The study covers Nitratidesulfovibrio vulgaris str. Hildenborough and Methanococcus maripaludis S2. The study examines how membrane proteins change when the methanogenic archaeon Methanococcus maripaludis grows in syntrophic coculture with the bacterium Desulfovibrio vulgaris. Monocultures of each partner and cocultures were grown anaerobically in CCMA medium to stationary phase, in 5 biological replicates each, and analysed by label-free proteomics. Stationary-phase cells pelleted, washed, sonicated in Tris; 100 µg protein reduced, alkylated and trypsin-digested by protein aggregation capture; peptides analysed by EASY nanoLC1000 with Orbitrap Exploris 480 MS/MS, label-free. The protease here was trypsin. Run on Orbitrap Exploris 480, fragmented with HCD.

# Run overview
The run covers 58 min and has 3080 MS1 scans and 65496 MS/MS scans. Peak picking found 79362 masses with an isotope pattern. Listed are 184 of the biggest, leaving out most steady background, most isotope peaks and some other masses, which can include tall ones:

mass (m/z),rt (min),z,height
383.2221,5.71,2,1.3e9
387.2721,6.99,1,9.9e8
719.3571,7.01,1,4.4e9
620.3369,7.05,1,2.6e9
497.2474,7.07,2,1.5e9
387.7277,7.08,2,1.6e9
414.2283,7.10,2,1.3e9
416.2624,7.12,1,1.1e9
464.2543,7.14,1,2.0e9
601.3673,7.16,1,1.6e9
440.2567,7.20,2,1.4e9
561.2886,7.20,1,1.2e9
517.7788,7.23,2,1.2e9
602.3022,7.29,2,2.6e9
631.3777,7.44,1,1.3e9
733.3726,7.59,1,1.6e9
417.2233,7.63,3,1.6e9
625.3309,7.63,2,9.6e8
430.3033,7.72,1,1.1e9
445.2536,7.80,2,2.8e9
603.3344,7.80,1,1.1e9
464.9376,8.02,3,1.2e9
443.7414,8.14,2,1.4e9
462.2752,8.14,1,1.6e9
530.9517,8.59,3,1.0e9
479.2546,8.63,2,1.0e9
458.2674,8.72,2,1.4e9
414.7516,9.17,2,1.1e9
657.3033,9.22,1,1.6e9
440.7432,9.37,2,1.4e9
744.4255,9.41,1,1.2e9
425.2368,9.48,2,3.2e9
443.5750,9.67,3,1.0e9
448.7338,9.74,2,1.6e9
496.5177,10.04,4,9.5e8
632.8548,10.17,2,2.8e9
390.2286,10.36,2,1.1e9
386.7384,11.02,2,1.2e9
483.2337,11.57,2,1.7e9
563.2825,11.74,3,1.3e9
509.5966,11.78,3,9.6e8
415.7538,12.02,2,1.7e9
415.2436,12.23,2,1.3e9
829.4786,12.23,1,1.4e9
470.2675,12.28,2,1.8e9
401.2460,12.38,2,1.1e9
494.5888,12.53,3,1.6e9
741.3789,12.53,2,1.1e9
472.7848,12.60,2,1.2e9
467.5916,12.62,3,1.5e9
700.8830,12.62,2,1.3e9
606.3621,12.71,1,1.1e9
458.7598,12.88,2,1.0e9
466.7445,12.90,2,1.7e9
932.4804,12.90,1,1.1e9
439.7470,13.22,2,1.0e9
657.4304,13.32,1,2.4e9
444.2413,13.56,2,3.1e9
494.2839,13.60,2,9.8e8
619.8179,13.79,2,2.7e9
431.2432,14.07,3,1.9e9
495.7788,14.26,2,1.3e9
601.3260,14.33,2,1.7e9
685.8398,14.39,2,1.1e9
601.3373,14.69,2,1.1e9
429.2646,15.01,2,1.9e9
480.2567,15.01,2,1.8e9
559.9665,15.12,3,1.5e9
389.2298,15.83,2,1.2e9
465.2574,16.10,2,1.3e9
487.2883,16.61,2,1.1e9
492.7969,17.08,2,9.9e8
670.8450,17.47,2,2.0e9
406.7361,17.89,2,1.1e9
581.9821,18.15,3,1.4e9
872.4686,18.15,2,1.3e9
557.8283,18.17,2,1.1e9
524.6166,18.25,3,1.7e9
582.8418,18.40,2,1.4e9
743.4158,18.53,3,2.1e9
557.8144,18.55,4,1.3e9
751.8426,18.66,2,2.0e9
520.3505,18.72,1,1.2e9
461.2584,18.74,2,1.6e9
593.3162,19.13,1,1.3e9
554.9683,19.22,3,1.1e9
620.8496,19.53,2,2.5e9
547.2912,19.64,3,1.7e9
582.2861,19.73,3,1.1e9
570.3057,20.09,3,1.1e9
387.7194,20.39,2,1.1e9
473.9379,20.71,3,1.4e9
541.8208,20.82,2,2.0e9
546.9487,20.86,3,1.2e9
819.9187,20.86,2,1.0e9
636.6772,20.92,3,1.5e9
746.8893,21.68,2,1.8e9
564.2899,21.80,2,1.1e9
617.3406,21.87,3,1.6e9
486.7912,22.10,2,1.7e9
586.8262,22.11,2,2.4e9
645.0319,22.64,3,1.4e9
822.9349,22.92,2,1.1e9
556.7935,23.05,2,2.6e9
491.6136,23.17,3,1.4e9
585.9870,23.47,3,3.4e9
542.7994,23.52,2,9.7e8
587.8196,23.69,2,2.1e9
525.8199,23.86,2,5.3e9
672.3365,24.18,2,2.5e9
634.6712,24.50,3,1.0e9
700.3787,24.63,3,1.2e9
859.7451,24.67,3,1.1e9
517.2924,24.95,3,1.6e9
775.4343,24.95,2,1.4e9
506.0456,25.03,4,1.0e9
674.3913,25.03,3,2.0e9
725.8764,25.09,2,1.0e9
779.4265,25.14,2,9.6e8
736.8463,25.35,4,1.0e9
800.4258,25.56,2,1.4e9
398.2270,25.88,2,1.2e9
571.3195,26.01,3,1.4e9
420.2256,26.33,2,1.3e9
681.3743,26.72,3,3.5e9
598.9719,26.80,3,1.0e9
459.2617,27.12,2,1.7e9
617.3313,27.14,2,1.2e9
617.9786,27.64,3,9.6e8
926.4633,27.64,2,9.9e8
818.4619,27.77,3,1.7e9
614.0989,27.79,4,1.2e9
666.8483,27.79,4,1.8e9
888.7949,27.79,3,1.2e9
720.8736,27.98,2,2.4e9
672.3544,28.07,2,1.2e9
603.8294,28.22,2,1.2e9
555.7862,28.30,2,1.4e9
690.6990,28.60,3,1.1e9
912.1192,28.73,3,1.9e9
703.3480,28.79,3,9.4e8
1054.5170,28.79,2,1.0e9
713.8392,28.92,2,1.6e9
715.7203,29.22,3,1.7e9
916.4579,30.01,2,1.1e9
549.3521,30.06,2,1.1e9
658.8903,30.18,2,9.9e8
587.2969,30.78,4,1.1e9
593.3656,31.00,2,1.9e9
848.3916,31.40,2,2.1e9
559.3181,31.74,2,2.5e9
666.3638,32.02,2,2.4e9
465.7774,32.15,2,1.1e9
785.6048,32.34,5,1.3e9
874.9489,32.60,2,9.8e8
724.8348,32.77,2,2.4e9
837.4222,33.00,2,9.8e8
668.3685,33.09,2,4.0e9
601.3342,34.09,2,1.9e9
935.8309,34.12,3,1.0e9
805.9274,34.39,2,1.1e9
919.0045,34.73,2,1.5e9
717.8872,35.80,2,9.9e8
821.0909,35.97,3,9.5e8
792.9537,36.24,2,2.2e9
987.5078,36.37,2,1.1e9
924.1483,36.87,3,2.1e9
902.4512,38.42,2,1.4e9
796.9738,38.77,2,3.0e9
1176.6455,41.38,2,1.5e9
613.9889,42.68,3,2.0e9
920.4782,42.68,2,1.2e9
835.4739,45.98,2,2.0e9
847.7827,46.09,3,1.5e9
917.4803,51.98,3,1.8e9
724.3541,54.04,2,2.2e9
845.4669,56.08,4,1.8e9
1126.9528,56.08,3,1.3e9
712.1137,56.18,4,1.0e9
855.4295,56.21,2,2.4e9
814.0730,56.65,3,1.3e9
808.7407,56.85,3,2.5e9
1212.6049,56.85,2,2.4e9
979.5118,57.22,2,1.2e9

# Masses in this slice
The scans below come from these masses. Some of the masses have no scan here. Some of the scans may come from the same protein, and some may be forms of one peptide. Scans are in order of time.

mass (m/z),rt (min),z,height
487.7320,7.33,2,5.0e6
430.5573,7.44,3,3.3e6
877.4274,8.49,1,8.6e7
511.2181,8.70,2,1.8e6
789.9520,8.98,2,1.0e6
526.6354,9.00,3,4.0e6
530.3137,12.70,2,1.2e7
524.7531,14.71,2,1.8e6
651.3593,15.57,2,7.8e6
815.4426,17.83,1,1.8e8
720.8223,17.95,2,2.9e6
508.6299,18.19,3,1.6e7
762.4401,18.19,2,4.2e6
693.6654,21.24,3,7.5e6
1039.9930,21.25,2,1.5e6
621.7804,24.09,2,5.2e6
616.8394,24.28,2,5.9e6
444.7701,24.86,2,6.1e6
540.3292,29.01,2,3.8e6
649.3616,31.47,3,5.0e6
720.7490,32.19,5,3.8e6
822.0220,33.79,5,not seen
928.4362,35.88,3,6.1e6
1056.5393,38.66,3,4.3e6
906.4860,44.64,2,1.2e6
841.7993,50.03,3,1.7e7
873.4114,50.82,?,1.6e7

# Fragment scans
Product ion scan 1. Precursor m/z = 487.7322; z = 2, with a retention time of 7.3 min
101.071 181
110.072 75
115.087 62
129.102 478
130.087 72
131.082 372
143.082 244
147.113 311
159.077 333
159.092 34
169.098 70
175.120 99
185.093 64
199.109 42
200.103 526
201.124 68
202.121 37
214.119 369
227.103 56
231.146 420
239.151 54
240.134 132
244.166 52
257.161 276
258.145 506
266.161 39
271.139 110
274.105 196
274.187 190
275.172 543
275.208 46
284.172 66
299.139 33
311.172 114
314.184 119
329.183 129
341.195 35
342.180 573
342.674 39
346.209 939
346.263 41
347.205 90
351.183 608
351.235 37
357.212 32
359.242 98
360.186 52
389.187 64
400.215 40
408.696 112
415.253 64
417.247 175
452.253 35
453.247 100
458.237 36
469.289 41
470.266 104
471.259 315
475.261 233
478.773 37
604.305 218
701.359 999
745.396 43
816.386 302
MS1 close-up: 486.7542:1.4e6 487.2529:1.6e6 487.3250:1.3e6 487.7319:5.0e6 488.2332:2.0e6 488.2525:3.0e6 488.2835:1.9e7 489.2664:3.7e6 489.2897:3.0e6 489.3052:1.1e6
Assignments:
175.120 y1+
347.205 y3+
475.261 y4+
604.305 y5+
701.359 y6+
351.183 y6++
816.386 y7+
408.696 y7++
159.077 b2+
274.105 b3+
458.237 y4-NH3+
342.180 y6-H2O++
342.674 y6-NH3++
131.082 a2+
101.071 imm Q
Sequences that fit:
#1 SADPEQTAR 99%
Protein: Orotidine 5'-phosphate decarboxylase (MMP1270, Q6LXS8)

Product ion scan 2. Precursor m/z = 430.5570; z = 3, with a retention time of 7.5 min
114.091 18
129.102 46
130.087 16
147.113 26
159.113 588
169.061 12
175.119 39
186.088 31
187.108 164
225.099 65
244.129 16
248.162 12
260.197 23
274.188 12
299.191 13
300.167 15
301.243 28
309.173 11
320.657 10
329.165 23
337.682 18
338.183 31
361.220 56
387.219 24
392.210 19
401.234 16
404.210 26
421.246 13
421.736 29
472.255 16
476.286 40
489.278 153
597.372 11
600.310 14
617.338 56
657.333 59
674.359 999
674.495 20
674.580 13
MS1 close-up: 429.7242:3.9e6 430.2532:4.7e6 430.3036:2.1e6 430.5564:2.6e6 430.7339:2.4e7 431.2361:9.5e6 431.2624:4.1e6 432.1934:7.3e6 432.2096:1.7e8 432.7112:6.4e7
Assignments: none
Sequences that fit: unknown

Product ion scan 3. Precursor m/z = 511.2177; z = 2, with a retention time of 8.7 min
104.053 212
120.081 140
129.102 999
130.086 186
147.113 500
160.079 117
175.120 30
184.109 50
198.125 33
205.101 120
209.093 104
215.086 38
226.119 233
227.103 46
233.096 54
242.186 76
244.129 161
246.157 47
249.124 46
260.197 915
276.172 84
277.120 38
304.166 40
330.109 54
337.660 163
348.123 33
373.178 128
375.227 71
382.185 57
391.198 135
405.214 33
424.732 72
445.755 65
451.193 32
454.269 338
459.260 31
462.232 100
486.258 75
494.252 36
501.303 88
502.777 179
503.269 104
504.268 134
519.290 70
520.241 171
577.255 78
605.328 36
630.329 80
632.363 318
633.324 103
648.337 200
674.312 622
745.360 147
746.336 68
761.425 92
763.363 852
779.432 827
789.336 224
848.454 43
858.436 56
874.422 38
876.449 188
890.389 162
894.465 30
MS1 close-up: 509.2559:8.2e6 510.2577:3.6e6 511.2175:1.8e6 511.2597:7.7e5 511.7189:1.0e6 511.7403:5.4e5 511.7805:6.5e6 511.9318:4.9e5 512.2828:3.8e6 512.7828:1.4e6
Assignments:
175.120 y1+
246.157 y2+
462.232 y4+
577.255 y5+
674.312 y6+
337.660 y6++
789.336 y7+
890.389 y8+
233.096 b2+
348.123 b3+
215.086 b2-H2O+
330.109 b3-H2O+
205.101 a2+
104.053 imm M
Sequences that fit:
#1 MTDPDSEAR 99%
Protein: Metallo-beta-lactamase domain-containing protein (MMP1343, Q6LXK7)
Likely also present: DKFKEDIK (2+, m/z 511.78): y1+ 147.113, b2+ 244.129, y2+ 260.197, y3+ 375.227, b3+ 391.198, y4+ 504.268, b4+ 519.290, y5+ 632.363, b5+ 648.337, b6+ 763.363, y6+ 779.432, b7+ 876.449

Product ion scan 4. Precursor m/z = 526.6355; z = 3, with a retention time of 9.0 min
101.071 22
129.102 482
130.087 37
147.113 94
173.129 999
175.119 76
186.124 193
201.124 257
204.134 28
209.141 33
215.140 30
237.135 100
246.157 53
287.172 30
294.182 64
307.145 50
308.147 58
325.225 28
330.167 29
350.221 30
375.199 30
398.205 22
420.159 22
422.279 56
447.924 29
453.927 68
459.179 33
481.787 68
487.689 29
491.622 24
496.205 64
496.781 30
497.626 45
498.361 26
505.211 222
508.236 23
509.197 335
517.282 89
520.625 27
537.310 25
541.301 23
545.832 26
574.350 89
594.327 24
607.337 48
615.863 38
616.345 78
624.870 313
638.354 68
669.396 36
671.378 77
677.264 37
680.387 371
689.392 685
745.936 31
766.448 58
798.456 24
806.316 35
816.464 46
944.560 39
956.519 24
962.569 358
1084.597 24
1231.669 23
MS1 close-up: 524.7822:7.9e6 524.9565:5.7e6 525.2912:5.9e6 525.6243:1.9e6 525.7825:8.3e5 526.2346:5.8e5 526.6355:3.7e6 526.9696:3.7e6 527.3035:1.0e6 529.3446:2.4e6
Assignments:
147.113 y1+
294.182 y2+
422.279 y3+
537.310 y4+
638.354 y5+
766.448 y6+
962.569 y8+
481.787 y8++
545.832 y9++
574.350 y10++
624.870 y11++
689.392 y12++
745.936 y13++
497.626 y13+++
201.124 b2+
330.167 b3+
129.102 y1-H2O+
130.087 y1-NH3+
944.560 y8-H2O+
615.863 y11-H2O++
680.387 y12-H2O++
173.129 a2+
186.124 internal GK
287.172 internal TGK
325.225 internal KPV
541.301 internal PVKTD
669.396 internal PVKTDK
Sequences that fit:
#1 SLETGKPVKTDKFK 99%
Protein: Orotidine 5'-phosphate decarboxylase (MMP1270, Q6LXS8)

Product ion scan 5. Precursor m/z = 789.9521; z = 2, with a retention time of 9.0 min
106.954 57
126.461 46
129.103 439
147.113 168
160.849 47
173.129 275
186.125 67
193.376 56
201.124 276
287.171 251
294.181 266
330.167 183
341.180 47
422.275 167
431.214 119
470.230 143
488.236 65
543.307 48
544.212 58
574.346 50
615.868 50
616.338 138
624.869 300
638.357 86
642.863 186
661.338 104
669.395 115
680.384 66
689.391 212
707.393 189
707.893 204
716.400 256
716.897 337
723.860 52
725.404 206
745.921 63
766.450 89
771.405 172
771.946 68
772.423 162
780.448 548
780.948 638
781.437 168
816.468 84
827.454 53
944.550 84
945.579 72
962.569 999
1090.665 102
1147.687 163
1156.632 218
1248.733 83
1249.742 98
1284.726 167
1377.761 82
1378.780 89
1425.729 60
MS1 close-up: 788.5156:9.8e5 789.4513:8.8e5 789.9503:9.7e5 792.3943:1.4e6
Assignments:
147.113 y1+
294.181 y2+
422.275 y3+
638.357 y5+
766.450 y6+
962.569 y8+
1090.665 y9+
1147.687 y10+
574.346 y10++
1248.733 y11+
624.869 y11++
1377.761 y12+
689.391 y12++
201.124 b2+
330.167 b3+
431.214 b4+
488.236 b5+
616.338 b6+
1156.632 b11+
1284.726 b12+
642.863 b12++
716.400 b13++
129.103 y1-H2O+
944.550 y8-H2O+
615.868 y11-H2O++
680.384 y12-H2O++
470.230 b5-H2O+
707.393 b13-H2O++
707.893 b13-NH3++
173.129 a2+
780.448 precursor-H2O++
780.948 precursor-NH3++
186.125 internal GK
287.171 internal TGK
669.395 internal PVKTDK
716.897 b13++ 13C
1249.742 y11+ 13C
Sequences that fit:
#1 SLETGKPVKTDKFK selected as M+1 99%
Protein: Orotidine 5'-phosphate decarboxylase (MMP1270, Q6LXS8)

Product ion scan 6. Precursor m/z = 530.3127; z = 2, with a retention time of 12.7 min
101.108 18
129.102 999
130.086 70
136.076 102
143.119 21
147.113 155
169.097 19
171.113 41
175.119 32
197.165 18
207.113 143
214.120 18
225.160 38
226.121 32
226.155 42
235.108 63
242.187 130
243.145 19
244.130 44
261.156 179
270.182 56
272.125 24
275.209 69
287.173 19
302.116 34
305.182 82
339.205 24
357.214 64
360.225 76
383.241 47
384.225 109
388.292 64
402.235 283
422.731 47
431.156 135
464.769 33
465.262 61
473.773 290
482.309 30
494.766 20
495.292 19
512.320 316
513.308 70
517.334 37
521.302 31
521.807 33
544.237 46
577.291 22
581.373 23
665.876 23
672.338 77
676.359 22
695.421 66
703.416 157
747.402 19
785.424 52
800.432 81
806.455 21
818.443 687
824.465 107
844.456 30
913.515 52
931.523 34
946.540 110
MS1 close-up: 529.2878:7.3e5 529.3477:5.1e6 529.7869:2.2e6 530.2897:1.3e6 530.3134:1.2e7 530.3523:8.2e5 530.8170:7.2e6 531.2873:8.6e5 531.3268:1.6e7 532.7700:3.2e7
Assignments:
147.113 y1+
275.209 y2+
388.292 y3+
517.334 y4+
703.416 y5+
818.443 y6+
946.540 y7+
473.773 y7++
242.187 b2+
357.214 b3+
672.338 b5+
785.424 b6+
913.515 b7+
129.102 y1-H2O+
130.086 y1-NH3+
800.432 y6-H2O+
464.769 y7-H2O++
465.262 y7-NH3++
225.160 b2-NH3+
339.205 b3-H2O+
521.807 precursor-NH3++
431.156 internal DWE
101.108 imm K
Sequences that fit:
#1 LKDWELKK 99%
Protein: Orotidine 5'-phosphate decarboxylase (MMP1270, Q6LXS8)

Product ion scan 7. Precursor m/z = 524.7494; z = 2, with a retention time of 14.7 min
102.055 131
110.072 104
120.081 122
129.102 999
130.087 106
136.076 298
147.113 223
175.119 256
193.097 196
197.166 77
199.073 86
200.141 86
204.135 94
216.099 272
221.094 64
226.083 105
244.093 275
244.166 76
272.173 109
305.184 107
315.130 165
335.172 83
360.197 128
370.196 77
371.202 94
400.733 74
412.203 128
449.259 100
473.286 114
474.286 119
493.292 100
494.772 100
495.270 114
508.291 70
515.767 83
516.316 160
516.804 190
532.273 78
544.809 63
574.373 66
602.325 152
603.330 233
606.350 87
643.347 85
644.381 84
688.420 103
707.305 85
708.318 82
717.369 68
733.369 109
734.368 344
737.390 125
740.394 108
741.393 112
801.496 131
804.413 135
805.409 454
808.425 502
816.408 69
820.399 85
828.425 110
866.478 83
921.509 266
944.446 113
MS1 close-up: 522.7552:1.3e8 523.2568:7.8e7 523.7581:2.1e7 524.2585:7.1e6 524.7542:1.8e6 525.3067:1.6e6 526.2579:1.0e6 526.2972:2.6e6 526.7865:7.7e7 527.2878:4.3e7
Assignments:
175.119 y1+
360.197 y3+
473.286 y4+
602.325 y5+
733.369 y6+
804.413 y7+
244.093 b2+
315.130 b3+
226.083 b2-H2O+
216.099 a2+
102.055 imm E
603.330 y5+ 13C
734.368 y6+ 13C
Sequences that fit:
#1 NEAMEIANR selected as M+1 99%
Protein: Orotidine 5'-phosphate decarboxylase (MMP1270, Q6LXS8)

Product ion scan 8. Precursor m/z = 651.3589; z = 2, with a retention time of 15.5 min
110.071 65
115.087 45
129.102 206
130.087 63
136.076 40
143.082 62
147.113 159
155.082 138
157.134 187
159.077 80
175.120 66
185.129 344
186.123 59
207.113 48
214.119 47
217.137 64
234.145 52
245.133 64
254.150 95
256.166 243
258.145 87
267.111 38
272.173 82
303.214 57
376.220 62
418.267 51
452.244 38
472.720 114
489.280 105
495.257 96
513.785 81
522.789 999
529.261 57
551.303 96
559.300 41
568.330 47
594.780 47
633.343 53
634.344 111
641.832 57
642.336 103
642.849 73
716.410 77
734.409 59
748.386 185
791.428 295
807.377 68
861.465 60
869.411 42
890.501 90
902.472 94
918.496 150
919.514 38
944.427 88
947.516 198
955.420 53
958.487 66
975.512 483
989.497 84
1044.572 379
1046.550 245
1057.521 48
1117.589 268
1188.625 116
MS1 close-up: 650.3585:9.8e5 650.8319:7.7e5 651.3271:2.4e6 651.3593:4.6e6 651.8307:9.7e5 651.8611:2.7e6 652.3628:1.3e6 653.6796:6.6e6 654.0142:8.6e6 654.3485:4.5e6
Assignments:
147.113 y1+
418.267 y4+
634.344 y6+
748.386 y7+
861.465 y8+
918.496 y9+
975.512 y10+
1046.550 y11+
1117.589 y12+
559.300 y12++
1188.625 y13+
185.129 b2+
256.166 b3+
129.102 y1-H2O+
130.087 y1-NH3+
958.487 y10-NH3+
157.134 a2+
642.849 precursor-NH3++
214.119 internal AAA
Sequences that fit:
#1 IAAAGGLNSETAVK 99%
Protein: Orotidine 5'-phosphate decarboxylase (MMP1270, Q6LXS8)

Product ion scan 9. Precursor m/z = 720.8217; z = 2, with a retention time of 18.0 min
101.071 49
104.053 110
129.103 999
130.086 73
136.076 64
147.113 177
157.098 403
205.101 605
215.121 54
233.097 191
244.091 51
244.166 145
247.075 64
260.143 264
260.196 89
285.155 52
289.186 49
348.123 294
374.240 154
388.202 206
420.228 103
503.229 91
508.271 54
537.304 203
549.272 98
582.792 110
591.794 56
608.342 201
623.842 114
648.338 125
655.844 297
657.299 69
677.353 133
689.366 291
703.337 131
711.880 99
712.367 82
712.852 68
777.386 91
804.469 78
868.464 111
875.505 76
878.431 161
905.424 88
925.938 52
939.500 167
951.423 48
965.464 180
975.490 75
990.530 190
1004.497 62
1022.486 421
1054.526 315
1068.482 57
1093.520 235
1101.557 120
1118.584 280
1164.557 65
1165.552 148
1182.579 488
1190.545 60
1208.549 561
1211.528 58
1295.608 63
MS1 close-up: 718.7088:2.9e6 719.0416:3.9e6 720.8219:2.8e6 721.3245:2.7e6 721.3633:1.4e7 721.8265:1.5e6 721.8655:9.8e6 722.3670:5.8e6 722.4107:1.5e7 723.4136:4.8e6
Assignments:
147.113 y1+
289.186 y3+
420.228 y4+
549.272 y5+
648.338 y6+
777.386 y7+
878.431 y8+
965.464 y9+
1022.486 y10+
1093.520 y11+
1208.549 y12+
233.097 b2+
348.123 b3+
129.103 y1-H2O+
130.086 y1-NH3+
503.229 y10-NH3++
1190.545 y12-H2O+
205.101 a2+
244.091 internal DAG
104.053 imm M
Sequences that fit:
#1 TMDAGSTEVEMAAK 99%
Protein: Orotidine 5'-phosphate decarboxylase (MMP1270, Q6LXS8)
Likely also present: MKQDAM[+15.9949]LAYNLK (2+, m/z 721.36): b2+ 260.143, y2+ 260.196, y3+ 374.240, b3+ 388.202, y4+ 537.304, y5+ 608.342, y7+ 868.464, b8+ 905.424, y8+ 939.500, y9+ 1054.526, b9+ 1068.482, y10+ 1182.579, b11+ 1295.608

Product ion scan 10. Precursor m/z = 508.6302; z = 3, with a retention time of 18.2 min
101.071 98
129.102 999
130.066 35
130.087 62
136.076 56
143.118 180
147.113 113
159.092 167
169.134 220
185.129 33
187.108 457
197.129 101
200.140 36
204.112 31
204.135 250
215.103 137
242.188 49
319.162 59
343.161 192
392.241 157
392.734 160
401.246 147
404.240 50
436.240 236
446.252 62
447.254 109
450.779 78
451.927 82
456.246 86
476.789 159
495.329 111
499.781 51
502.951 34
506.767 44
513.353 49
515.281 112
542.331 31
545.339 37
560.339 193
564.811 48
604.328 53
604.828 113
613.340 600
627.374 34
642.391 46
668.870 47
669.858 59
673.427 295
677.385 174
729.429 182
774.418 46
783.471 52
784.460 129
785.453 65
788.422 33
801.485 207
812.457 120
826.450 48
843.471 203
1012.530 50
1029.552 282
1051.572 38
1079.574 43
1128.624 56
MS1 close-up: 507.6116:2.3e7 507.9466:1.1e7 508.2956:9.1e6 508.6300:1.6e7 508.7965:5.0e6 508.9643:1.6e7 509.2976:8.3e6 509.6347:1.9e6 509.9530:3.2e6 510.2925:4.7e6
Assignments:
147.113 y1+
513.353 y4+
642.391 y5+
729.429 y6+
843.471 y7+
1029.552 y8+
515.281 y8++
1128.624 y9+
564.811 y9++
613.340 y10++
677.385 y11++
451.927 y11+++
495.329 b5+
129.102 y1-H2O+
130.087 y1-NH3+
242.188 y2-H2O+
826.450 y7-NH3+
1012.530 y8-NH3+
506.767 y8-NH3++
604.328 y10-H2O++
604.828 y10-NH3++
668.870 y11-NH3++
143.118 a2+
502.951 precursor-NH3+++
159.092 imm W
Sequences that fit:
#1 GLKPVWNSERPLK 99%
Protein: Orotidine 5'-phosphate decarboxylase (MMP1270, Q6LXS8)

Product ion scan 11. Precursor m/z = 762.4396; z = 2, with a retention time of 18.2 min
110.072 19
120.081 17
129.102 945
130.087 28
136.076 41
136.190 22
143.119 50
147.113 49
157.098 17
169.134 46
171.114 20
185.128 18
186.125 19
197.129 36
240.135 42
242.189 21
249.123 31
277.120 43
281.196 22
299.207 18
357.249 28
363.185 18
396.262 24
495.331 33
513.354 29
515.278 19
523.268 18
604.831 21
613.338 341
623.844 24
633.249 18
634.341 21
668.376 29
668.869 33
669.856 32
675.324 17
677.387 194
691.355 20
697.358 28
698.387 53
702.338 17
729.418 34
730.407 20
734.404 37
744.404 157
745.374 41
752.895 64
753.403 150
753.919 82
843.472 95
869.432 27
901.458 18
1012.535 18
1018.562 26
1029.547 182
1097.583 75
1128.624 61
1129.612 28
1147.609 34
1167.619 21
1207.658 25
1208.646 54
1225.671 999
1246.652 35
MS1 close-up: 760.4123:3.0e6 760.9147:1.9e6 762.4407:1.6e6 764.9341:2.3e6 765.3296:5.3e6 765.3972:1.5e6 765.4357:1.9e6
The same neutral mass as scan 10, in a different charge state and at about the same time. The peaks in common include scan 10's y4+, y6+, y7+, y8+, y8++, y9+, y10++ and y11++.
Assignments:
147.113 y1+
357.249 y3+
513.354 y4+
729.418 y6+
843.472 y7+
1029.547 y8+
515.278 y8++
1128.624 y9+
1225.671 y10+
613.338 y10++
677.387 y11++
171.114 b2+
299.207 b3+
396.262 b4+
495.331 b5+
1167.619 b10+
129.102 y1-H2O+
130.087 y1-NH3+
242.189 y2-H2O+
1012.535 y8-NH3+
1207.658 y10-H2O+
1208.646 y10-NH3+
604.831 y10-NH3++
668.376 y11-H2O++
668.869 y11-NH3++
281.196 b3-H2O+
623.844 b11-H2O++
143.119 a2+
753.919 precursor-NH3++
169.134 internal PV-CO
197.129 internal PV
Sequences that fit:
#1 GLKPVWNSERPLK 99%
Protein: Orotidine 5'-phosphate decarboxylase (MMP1270, Q6LXS8)

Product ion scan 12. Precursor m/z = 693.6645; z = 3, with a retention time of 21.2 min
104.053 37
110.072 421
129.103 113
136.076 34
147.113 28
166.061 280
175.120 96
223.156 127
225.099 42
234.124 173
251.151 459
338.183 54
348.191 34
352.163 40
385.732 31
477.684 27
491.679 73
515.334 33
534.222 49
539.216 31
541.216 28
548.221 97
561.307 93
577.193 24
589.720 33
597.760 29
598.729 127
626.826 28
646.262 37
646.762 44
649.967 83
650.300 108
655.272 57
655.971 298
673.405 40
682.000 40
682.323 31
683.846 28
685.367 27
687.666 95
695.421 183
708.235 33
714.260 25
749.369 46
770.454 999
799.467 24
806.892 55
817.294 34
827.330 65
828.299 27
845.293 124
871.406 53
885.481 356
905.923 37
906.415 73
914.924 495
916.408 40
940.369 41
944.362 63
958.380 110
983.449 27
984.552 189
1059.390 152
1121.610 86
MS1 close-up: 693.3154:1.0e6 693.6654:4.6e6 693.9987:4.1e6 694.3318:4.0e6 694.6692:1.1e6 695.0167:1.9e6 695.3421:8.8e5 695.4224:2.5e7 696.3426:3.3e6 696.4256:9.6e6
Assignments:
175.120 y1+
515.334 y5+
673.405 y7+
770.454 y8+
385.732 y8++
885.481 y9+
984.552 y10+
1121.610 y11+
561.307 y11++
626.826 y12++
683.846 y13++
749.369 y14++
806.892 y15++
871.406 y16++
914.924 y17++
983.449 y18++
655.971 y18+++
251.151 b2+
338.183 b3+
827.330 b7+
958.380 b8+
548.221 b9++
597.760 b10++
655.272 b11++
905.923 y17-H2O++
906.415 y17-NH3++
940.369 b8-H2O+
539.216 b9-H2O++
646.262 b11-H2O++
646.762 b11-NH3++
223.156 a2+
687.666 precursor-H2O+++
225.099 internal HS
352.163 internal HVD
104.053 imm M
110.072 imm H
Sequences that fit:
#1 IHSEDMNMHVDPGTGALVR 99%
Protein: Metallo-beta-lactamase domain-containing protein (MMP1343, Q6LXK7)

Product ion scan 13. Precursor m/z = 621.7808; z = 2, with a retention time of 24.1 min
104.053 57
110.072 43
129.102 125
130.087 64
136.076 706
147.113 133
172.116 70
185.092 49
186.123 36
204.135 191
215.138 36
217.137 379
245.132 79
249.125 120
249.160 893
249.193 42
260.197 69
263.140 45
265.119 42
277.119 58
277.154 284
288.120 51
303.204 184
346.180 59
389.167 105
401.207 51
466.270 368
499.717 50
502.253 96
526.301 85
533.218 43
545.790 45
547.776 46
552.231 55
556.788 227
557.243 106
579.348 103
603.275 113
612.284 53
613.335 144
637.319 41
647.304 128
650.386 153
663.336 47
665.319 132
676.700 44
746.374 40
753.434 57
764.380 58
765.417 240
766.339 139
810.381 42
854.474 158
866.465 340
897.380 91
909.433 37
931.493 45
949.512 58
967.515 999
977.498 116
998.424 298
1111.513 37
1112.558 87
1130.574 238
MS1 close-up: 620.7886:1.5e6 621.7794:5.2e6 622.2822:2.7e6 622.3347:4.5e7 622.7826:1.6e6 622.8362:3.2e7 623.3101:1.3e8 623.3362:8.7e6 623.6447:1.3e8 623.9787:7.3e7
Assignments:
147.113 y1+
603.275 y5+
766.339 y6+
897.380 y7+
998.424 y8+
499.717 y8++
1111.513 y9+
245.132 b2+
346.180 b3+
129.102 y1-H2O+
130.087 y1-NH3+
217.137 a2+
533.218 internal TMYH
104.053 imm M
110.072 imm H
136.076 imm Y
Sequences that fit:
#1 MLTMYHMGMK 95%
Protein: Metallo-beta-lactamase domain-containing protein (MMP1343, Q6LXK7)
Likely also present: IYTTDAIYVGK (2+, m/z 622.33): y2+ 204.135, b2+ 277.154, y3+ 303.204, y4+ 466.270, y5+ 579.348, y6+ 650.386, b6+ 665.319, y7+ 765.417, y8+ 866.465, y9+ 967.515, y10+ 1130.574

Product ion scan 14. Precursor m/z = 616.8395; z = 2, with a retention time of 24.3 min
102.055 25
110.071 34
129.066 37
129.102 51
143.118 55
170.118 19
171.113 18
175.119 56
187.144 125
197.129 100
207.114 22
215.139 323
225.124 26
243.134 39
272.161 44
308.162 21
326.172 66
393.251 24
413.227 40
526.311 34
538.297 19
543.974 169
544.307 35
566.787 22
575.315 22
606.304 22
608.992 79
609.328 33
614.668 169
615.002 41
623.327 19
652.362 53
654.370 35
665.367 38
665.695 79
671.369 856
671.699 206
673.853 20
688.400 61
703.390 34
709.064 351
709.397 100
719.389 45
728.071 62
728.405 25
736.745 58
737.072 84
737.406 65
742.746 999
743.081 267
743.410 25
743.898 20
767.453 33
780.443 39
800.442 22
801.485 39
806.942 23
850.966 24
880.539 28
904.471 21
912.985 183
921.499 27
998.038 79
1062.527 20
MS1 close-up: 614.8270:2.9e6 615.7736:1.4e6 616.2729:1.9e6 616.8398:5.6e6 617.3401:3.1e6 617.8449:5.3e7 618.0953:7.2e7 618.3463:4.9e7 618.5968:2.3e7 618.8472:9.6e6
Assignments: none
Sequences that fit: no peptide assigned

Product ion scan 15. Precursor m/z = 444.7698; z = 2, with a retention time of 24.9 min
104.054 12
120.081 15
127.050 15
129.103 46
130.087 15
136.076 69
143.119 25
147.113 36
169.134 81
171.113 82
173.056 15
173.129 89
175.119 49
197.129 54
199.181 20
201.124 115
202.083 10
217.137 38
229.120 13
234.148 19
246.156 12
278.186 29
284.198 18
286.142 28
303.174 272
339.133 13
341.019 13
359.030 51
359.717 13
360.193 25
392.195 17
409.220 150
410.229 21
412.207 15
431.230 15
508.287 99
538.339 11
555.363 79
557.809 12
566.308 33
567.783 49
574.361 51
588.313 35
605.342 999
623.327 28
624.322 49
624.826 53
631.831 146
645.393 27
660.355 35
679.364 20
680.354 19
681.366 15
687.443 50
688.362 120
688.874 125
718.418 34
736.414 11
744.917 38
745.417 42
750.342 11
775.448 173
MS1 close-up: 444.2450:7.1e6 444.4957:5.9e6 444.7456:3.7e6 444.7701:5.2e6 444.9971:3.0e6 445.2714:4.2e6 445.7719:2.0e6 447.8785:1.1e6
Assignments:
175.119 y1+
246.156 y2+
409.220 y3+
508.287 y4+
605.342 y5+
303.174 y5++
359.717 y6++
775.448 y7+
171.113 b2+
284.198 b3+
392.195 y3-NH3+
588.313 y5-NH3+
143.119 a2+
169.134 internal PV-CO
197.129 internal PV
360.193 internal PVY
431.230 internal PVYA
136.076 imm Y
Sequences that fit:
#1 IGIPVYAR 95%
Protein: Orotidine 5'-phosphate decarboxylase (MMP1270, Q6LXS8)

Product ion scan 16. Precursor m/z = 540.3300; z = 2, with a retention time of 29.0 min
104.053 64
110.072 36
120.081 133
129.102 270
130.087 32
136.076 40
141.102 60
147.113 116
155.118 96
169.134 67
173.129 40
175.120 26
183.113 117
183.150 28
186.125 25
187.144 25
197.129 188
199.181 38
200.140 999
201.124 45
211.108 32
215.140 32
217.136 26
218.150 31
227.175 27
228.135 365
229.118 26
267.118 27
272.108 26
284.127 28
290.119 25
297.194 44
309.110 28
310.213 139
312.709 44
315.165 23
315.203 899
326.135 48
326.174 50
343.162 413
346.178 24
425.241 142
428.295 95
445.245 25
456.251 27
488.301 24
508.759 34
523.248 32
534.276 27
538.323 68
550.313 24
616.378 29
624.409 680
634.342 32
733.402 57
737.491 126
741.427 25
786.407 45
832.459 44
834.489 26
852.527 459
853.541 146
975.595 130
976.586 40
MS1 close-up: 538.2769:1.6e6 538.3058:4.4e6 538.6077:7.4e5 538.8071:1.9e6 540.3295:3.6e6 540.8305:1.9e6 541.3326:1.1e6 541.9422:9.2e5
Assignments:
147.113 y1+
218.150 y2+
315.203 y3+
428.295 y4+
624.409 y6+
312.709 y6++
737.491 y7+
852.527 y8+
228.135 b2+
343.162 b3+
456.251 b4+
129.102 y1-H2O+
130.087 y1-NH3+
201.124 y2-NH3+
297.194 y3-H2O+
211.108 b2-NH3+
326.135 b3-NH3+
200.140 a2+
315.165 a3+
169.134 internal PV-CO
197.129 internal PV
229.118 internal ID
310.213 internal IPV
326.174 internal DIP
425.241 internal DIPV
Sequences that fit:
#1 NIDIPVIPAK 99%
Protein: Metallo-beta-lactamase domain-containing protein (MMP1343, Q6LXK7)

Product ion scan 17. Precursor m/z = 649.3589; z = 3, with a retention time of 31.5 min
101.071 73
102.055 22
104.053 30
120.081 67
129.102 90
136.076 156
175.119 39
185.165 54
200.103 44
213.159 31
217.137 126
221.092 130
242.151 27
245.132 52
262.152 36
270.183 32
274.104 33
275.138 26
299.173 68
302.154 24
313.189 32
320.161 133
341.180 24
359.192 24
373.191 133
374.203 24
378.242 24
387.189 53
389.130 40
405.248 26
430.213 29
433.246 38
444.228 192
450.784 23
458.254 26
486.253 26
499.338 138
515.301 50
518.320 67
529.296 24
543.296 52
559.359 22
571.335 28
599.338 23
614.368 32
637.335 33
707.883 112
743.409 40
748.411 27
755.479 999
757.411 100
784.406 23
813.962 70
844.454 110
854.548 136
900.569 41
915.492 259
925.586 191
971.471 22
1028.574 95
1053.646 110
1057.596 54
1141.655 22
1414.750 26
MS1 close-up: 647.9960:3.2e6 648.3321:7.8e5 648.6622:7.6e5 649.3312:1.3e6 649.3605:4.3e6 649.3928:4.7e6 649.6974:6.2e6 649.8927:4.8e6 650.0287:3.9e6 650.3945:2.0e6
Assignments:
175.119 y1+
499.338 y4+
614.368 y5+
743.409 y6+
844.454 y7+
915.492 y8+
458.254 y8++
1028.574 y9+
1141.655 y10+
571.335 y10++
1414.750 y13+
707.883 y13++
757.411 y14++
813.962 y15++
221.092 b2+
320.161 b3+
433.246 b4+
299.173 y5-NH3++
748.411 y14-H2O++
302.154 b3-H2O+
405.248 a4+
270.183 internal GVL
274.104 internal GTD
387.189 internal GTDL
102.055 imm E
136.076 imm Y
Sequences that fit:
#1 YGVLVGTDLIATEDPVKR 99%
Protein: Orotidine 5'-phosphate decarboxylase (MMP1270, Q6LXS8)
Likely also present: MLQAVPVIIGTR (2+, m/z 649.39): b2+ 245.132, b3+ 373.191, b4+ 444.228, b5+ 543.296, y5+ 559.359, y7+ 755.479, y8+ 854.548, y9+ 925.586, y10+ 1053.646

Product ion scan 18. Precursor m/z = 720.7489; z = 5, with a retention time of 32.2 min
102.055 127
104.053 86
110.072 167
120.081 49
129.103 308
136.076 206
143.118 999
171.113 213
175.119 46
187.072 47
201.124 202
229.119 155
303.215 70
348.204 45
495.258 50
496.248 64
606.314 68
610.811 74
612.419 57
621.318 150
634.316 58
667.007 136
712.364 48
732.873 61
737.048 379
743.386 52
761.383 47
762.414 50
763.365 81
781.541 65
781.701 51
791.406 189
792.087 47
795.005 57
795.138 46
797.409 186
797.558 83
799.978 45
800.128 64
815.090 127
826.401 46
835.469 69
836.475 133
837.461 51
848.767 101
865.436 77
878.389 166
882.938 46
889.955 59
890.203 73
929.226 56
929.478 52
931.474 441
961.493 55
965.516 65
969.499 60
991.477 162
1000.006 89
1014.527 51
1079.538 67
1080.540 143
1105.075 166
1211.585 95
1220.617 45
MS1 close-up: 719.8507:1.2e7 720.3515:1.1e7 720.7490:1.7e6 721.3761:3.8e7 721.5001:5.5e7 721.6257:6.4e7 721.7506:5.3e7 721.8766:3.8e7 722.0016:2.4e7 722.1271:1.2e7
Assignments: none
Sequences that fit: not identified

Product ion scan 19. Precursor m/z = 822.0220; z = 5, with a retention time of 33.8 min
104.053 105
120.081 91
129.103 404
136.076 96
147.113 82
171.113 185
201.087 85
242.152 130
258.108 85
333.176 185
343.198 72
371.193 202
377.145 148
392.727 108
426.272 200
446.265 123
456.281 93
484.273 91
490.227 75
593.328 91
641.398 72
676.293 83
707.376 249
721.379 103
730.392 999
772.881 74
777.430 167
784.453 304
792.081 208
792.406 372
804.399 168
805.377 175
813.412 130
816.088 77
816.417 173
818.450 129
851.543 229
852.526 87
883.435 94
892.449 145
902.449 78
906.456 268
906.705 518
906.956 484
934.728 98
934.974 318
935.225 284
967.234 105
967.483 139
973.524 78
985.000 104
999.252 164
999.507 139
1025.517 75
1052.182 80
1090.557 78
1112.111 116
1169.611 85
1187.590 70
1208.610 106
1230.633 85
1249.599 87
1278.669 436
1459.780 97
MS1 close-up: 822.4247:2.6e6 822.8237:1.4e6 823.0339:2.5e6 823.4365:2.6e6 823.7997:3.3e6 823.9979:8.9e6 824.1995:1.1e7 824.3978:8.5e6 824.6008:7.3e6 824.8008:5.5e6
Assignments: none
Sequences that fit: unidentified

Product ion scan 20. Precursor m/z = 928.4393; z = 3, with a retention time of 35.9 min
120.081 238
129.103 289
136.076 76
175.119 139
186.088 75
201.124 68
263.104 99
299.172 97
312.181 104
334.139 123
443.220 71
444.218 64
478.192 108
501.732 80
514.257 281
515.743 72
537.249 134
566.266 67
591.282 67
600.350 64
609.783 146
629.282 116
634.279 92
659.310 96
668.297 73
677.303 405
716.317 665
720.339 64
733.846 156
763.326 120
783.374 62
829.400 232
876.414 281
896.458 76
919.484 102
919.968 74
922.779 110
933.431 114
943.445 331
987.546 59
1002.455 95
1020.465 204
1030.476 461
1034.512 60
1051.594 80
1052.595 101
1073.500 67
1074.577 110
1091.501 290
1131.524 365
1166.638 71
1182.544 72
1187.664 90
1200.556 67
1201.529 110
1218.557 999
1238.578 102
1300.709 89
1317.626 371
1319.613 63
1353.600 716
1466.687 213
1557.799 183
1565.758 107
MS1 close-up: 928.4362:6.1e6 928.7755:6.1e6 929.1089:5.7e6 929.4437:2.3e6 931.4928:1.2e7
Assignments:
175.119 y1+
312.181 y2+
443.220 y3+
514.257 y4+
629.282 y5+
716.317 y6+
829.400 y7+
943.445 y8+
1030.476 y9+
515.743 y9++
1131.524 y10+
566.266 y10++
1218.557 y11+
609.783 y11++
1317.626 y12+
659.310 y12++
634.279 b5+
763.326 b6+
876.414 b7+
933.431 b8+
1020.465 b9+
1091.501 b10+
1238.578 b11+
1353.600 b12+
677.303 b12++
1466.687 b13+
733.846 b13++
1565.758 b14+
783.374 b14++
1200.556 y11-H2O+
1201.529 y11-NH3+
1002.455 b9-H2O+
501.732 b9-H2O++
1073.500 b10-H2O+
537.249 b10-H2O++
668.297 b12-H2O++
201.124 internal IS
263.104 internal FD
334.139 internal AFD
120.081 imm F
Sequences that fit:
#1 KFNEDELGSAFDIVSTSNISDAMHR 99%
Protein: Orotidine 5'-phosphate decarboxylase (MMP1270, Q6LXS8)

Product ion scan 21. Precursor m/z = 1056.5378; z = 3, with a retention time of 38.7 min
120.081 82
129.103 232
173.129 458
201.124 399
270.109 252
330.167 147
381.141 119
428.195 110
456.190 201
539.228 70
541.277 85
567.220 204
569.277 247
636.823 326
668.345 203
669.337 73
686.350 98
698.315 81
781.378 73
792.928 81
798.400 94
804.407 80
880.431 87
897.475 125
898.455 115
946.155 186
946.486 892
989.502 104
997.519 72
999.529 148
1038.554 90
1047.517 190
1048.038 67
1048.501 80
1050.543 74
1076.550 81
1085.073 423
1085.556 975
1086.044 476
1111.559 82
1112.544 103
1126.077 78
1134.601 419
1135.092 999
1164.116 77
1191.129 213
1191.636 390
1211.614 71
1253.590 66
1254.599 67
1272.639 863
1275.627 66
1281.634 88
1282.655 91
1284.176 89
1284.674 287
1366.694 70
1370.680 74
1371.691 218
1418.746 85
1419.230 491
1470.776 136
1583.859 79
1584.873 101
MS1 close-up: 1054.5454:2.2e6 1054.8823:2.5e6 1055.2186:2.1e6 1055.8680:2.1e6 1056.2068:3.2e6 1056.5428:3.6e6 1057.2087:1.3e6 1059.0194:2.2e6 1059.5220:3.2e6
Assignments:
804.407 y7+
1272.639 y11+
636.823 y11++
1371.691 y12+
686.350 y12++
1470.776 y13+
1583.859 y14+
999.529 y18++
1085.556 y20++
1135.092 y21++
1191.636 y22++
1284.674 y23++
1370.680 y25++
1419.230 y26++
201.124 b2+
330.167 b3+
1048.038 y19-H2O++
1048.501 y19-NH3++
1076.550 y20-H2O++
1126.077 y21-H2O++
880.431 b8-H2O+
173.129 a2+
270.109 internal PGD
456.190 internal PGDW
569.277 internal PGDWI
668.345 internal PGDWIV
1584.873 y14+ 13C
Sequences that fit:
#1 TVEPGDWIVGDEN[+0.9840]GIIVVPKNEAMEIANR selected as M+1 90%
Protein: Orotidine 5'-phosphate decarboxylase (MMP1270, Q6LXS8)

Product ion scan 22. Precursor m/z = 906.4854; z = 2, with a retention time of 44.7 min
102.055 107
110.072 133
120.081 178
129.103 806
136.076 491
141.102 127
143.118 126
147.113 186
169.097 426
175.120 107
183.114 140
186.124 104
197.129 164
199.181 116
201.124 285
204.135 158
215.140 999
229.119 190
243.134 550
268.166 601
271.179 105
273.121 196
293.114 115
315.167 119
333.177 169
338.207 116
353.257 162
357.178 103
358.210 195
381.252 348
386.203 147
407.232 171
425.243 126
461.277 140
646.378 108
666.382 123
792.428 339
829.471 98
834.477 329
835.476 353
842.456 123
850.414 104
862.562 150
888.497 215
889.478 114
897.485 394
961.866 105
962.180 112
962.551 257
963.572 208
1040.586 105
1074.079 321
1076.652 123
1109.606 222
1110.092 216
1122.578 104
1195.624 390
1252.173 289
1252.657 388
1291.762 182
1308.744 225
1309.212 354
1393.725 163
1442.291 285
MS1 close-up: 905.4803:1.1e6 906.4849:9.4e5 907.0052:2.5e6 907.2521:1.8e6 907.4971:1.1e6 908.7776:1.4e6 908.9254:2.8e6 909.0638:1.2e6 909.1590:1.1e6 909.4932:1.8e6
Assignments: none
Sequences that fit: unidentified

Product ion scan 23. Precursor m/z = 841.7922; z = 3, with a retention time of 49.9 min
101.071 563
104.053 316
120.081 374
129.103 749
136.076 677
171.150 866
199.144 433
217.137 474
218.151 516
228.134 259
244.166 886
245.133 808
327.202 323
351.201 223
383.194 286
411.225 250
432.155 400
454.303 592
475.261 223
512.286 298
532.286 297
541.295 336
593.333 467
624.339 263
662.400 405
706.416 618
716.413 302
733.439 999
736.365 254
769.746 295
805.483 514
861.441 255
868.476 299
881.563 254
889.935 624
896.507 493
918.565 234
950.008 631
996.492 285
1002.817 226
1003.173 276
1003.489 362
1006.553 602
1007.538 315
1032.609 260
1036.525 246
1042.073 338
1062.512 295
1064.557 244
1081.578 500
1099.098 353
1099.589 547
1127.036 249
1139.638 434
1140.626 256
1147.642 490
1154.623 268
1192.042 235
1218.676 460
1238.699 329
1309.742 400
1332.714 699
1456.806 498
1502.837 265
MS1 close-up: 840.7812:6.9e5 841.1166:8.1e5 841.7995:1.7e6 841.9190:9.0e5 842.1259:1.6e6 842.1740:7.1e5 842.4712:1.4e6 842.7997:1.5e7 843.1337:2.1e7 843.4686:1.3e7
Assignments: none
Sequences that fit: no peptide assigned

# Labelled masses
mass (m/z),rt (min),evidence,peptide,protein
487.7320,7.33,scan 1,SADPEQTAR,Orotidine 5'-phosphate decarboxylase (Q6LXS8)
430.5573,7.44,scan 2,no label,-
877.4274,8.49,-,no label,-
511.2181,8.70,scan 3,MTDPDSEAR,Metallo-beta-lactamase domain-containing protein (Q6LXK7)
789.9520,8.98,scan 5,SLETGKPVKTDKFK selected as M+1,Orotidine 5'-phosphate decarboxylase (Q6LXS8)
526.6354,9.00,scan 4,SLETGKPVKTDKFK,Orotidine 5'-phosphate decarboxylase (Q6LXS8)
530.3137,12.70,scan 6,LKDWELKK,Orotidine 5'-phosphate decarboxylase (Q6LXS8)
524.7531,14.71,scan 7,NEAMEIANR selected as M+1,Orotidine 5'-phosphate decarboxylase (Q6LXS8)
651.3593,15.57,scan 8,IAAAGGLNSETAVK,Orotidine 5'-phosphate decarboxylase (Q6LXS8)
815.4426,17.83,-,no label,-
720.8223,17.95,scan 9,TMDAGSTEVEMAAK,Orotidine 5'-phosphate decarboxylase (Q6LXS8)
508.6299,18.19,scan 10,GLKPVWNSERPLK,Orotidine 5'-phosphate decarboxylase (Q6LXS8)
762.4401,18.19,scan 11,GLKPVWNSERPLK,Orotidine 5'-phosphate decarboxylase (Q6LXS8)
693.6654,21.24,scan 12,IHSEDMNMHVDPGTGALVR,Metallo-beta-lactamase domain-containing protein (Q6LXK7)
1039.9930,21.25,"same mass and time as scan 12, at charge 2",IHSEDMNMHVDPGTGALVR,Metallo-beta-lactamase domain-containing protein (Q6LXK7)
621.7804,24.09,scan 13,MLTMYHMGMK,Metallo-beta-lactamase domain-containing protein (Q6LXK7)
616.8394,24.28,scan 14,no label,-
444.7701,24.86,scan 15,IGIPVYAR,Orotidine 5'-phosphate decarboxylase (Q6LXS8)
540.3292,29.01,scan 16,NIDIPVIPAK,Metallo-beta-lactamase domain-containing protein (Q6LXK7)
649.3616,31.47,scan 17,YGVLVGTDLIATEDPVKR,Orotidine 5'-phosphate decarboxylase (Q6LXS8)
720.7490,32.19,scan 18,no label,-
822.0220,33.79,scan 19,no label,-
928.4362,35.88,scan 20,KFNEDELGSAFDIVSTSNISDAMHR,Orotidine 5'-phosphate decarboxylase (Q6LXS8)
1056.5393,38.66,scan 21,TVEPGDWIVGDEN[+0.9840]GIIVVPKNEAMEIANR selected as M+1,Orotidine 5'-phosphate decarboxylase (Q6LXS8)
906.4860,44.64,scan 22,no label,-
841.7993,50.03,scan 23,no label,-
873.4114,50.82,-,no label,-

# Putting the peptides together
- Scans 1, 4, 5, 6, 7, 8, 9, 10, 11, 15, 17, 20 and 21: 11 peptides of Orotidine 5'-phosphate decarboxylase (MMP1270, Q6LXS8). These scans cover residues 70-83, 110-127, 170-183, 201-209, 214-252, 258-270, 344-351, 376-404 and 431-438 of its 438 residues.
- Scans 3, 12, 13 and 16: 4 peptides of Metallo-beta-lactamase domain-containing protein (MMP1343, Q6LXK7). These scans cover residues 28-46, 215-233 and 238-247 of its 266 residues.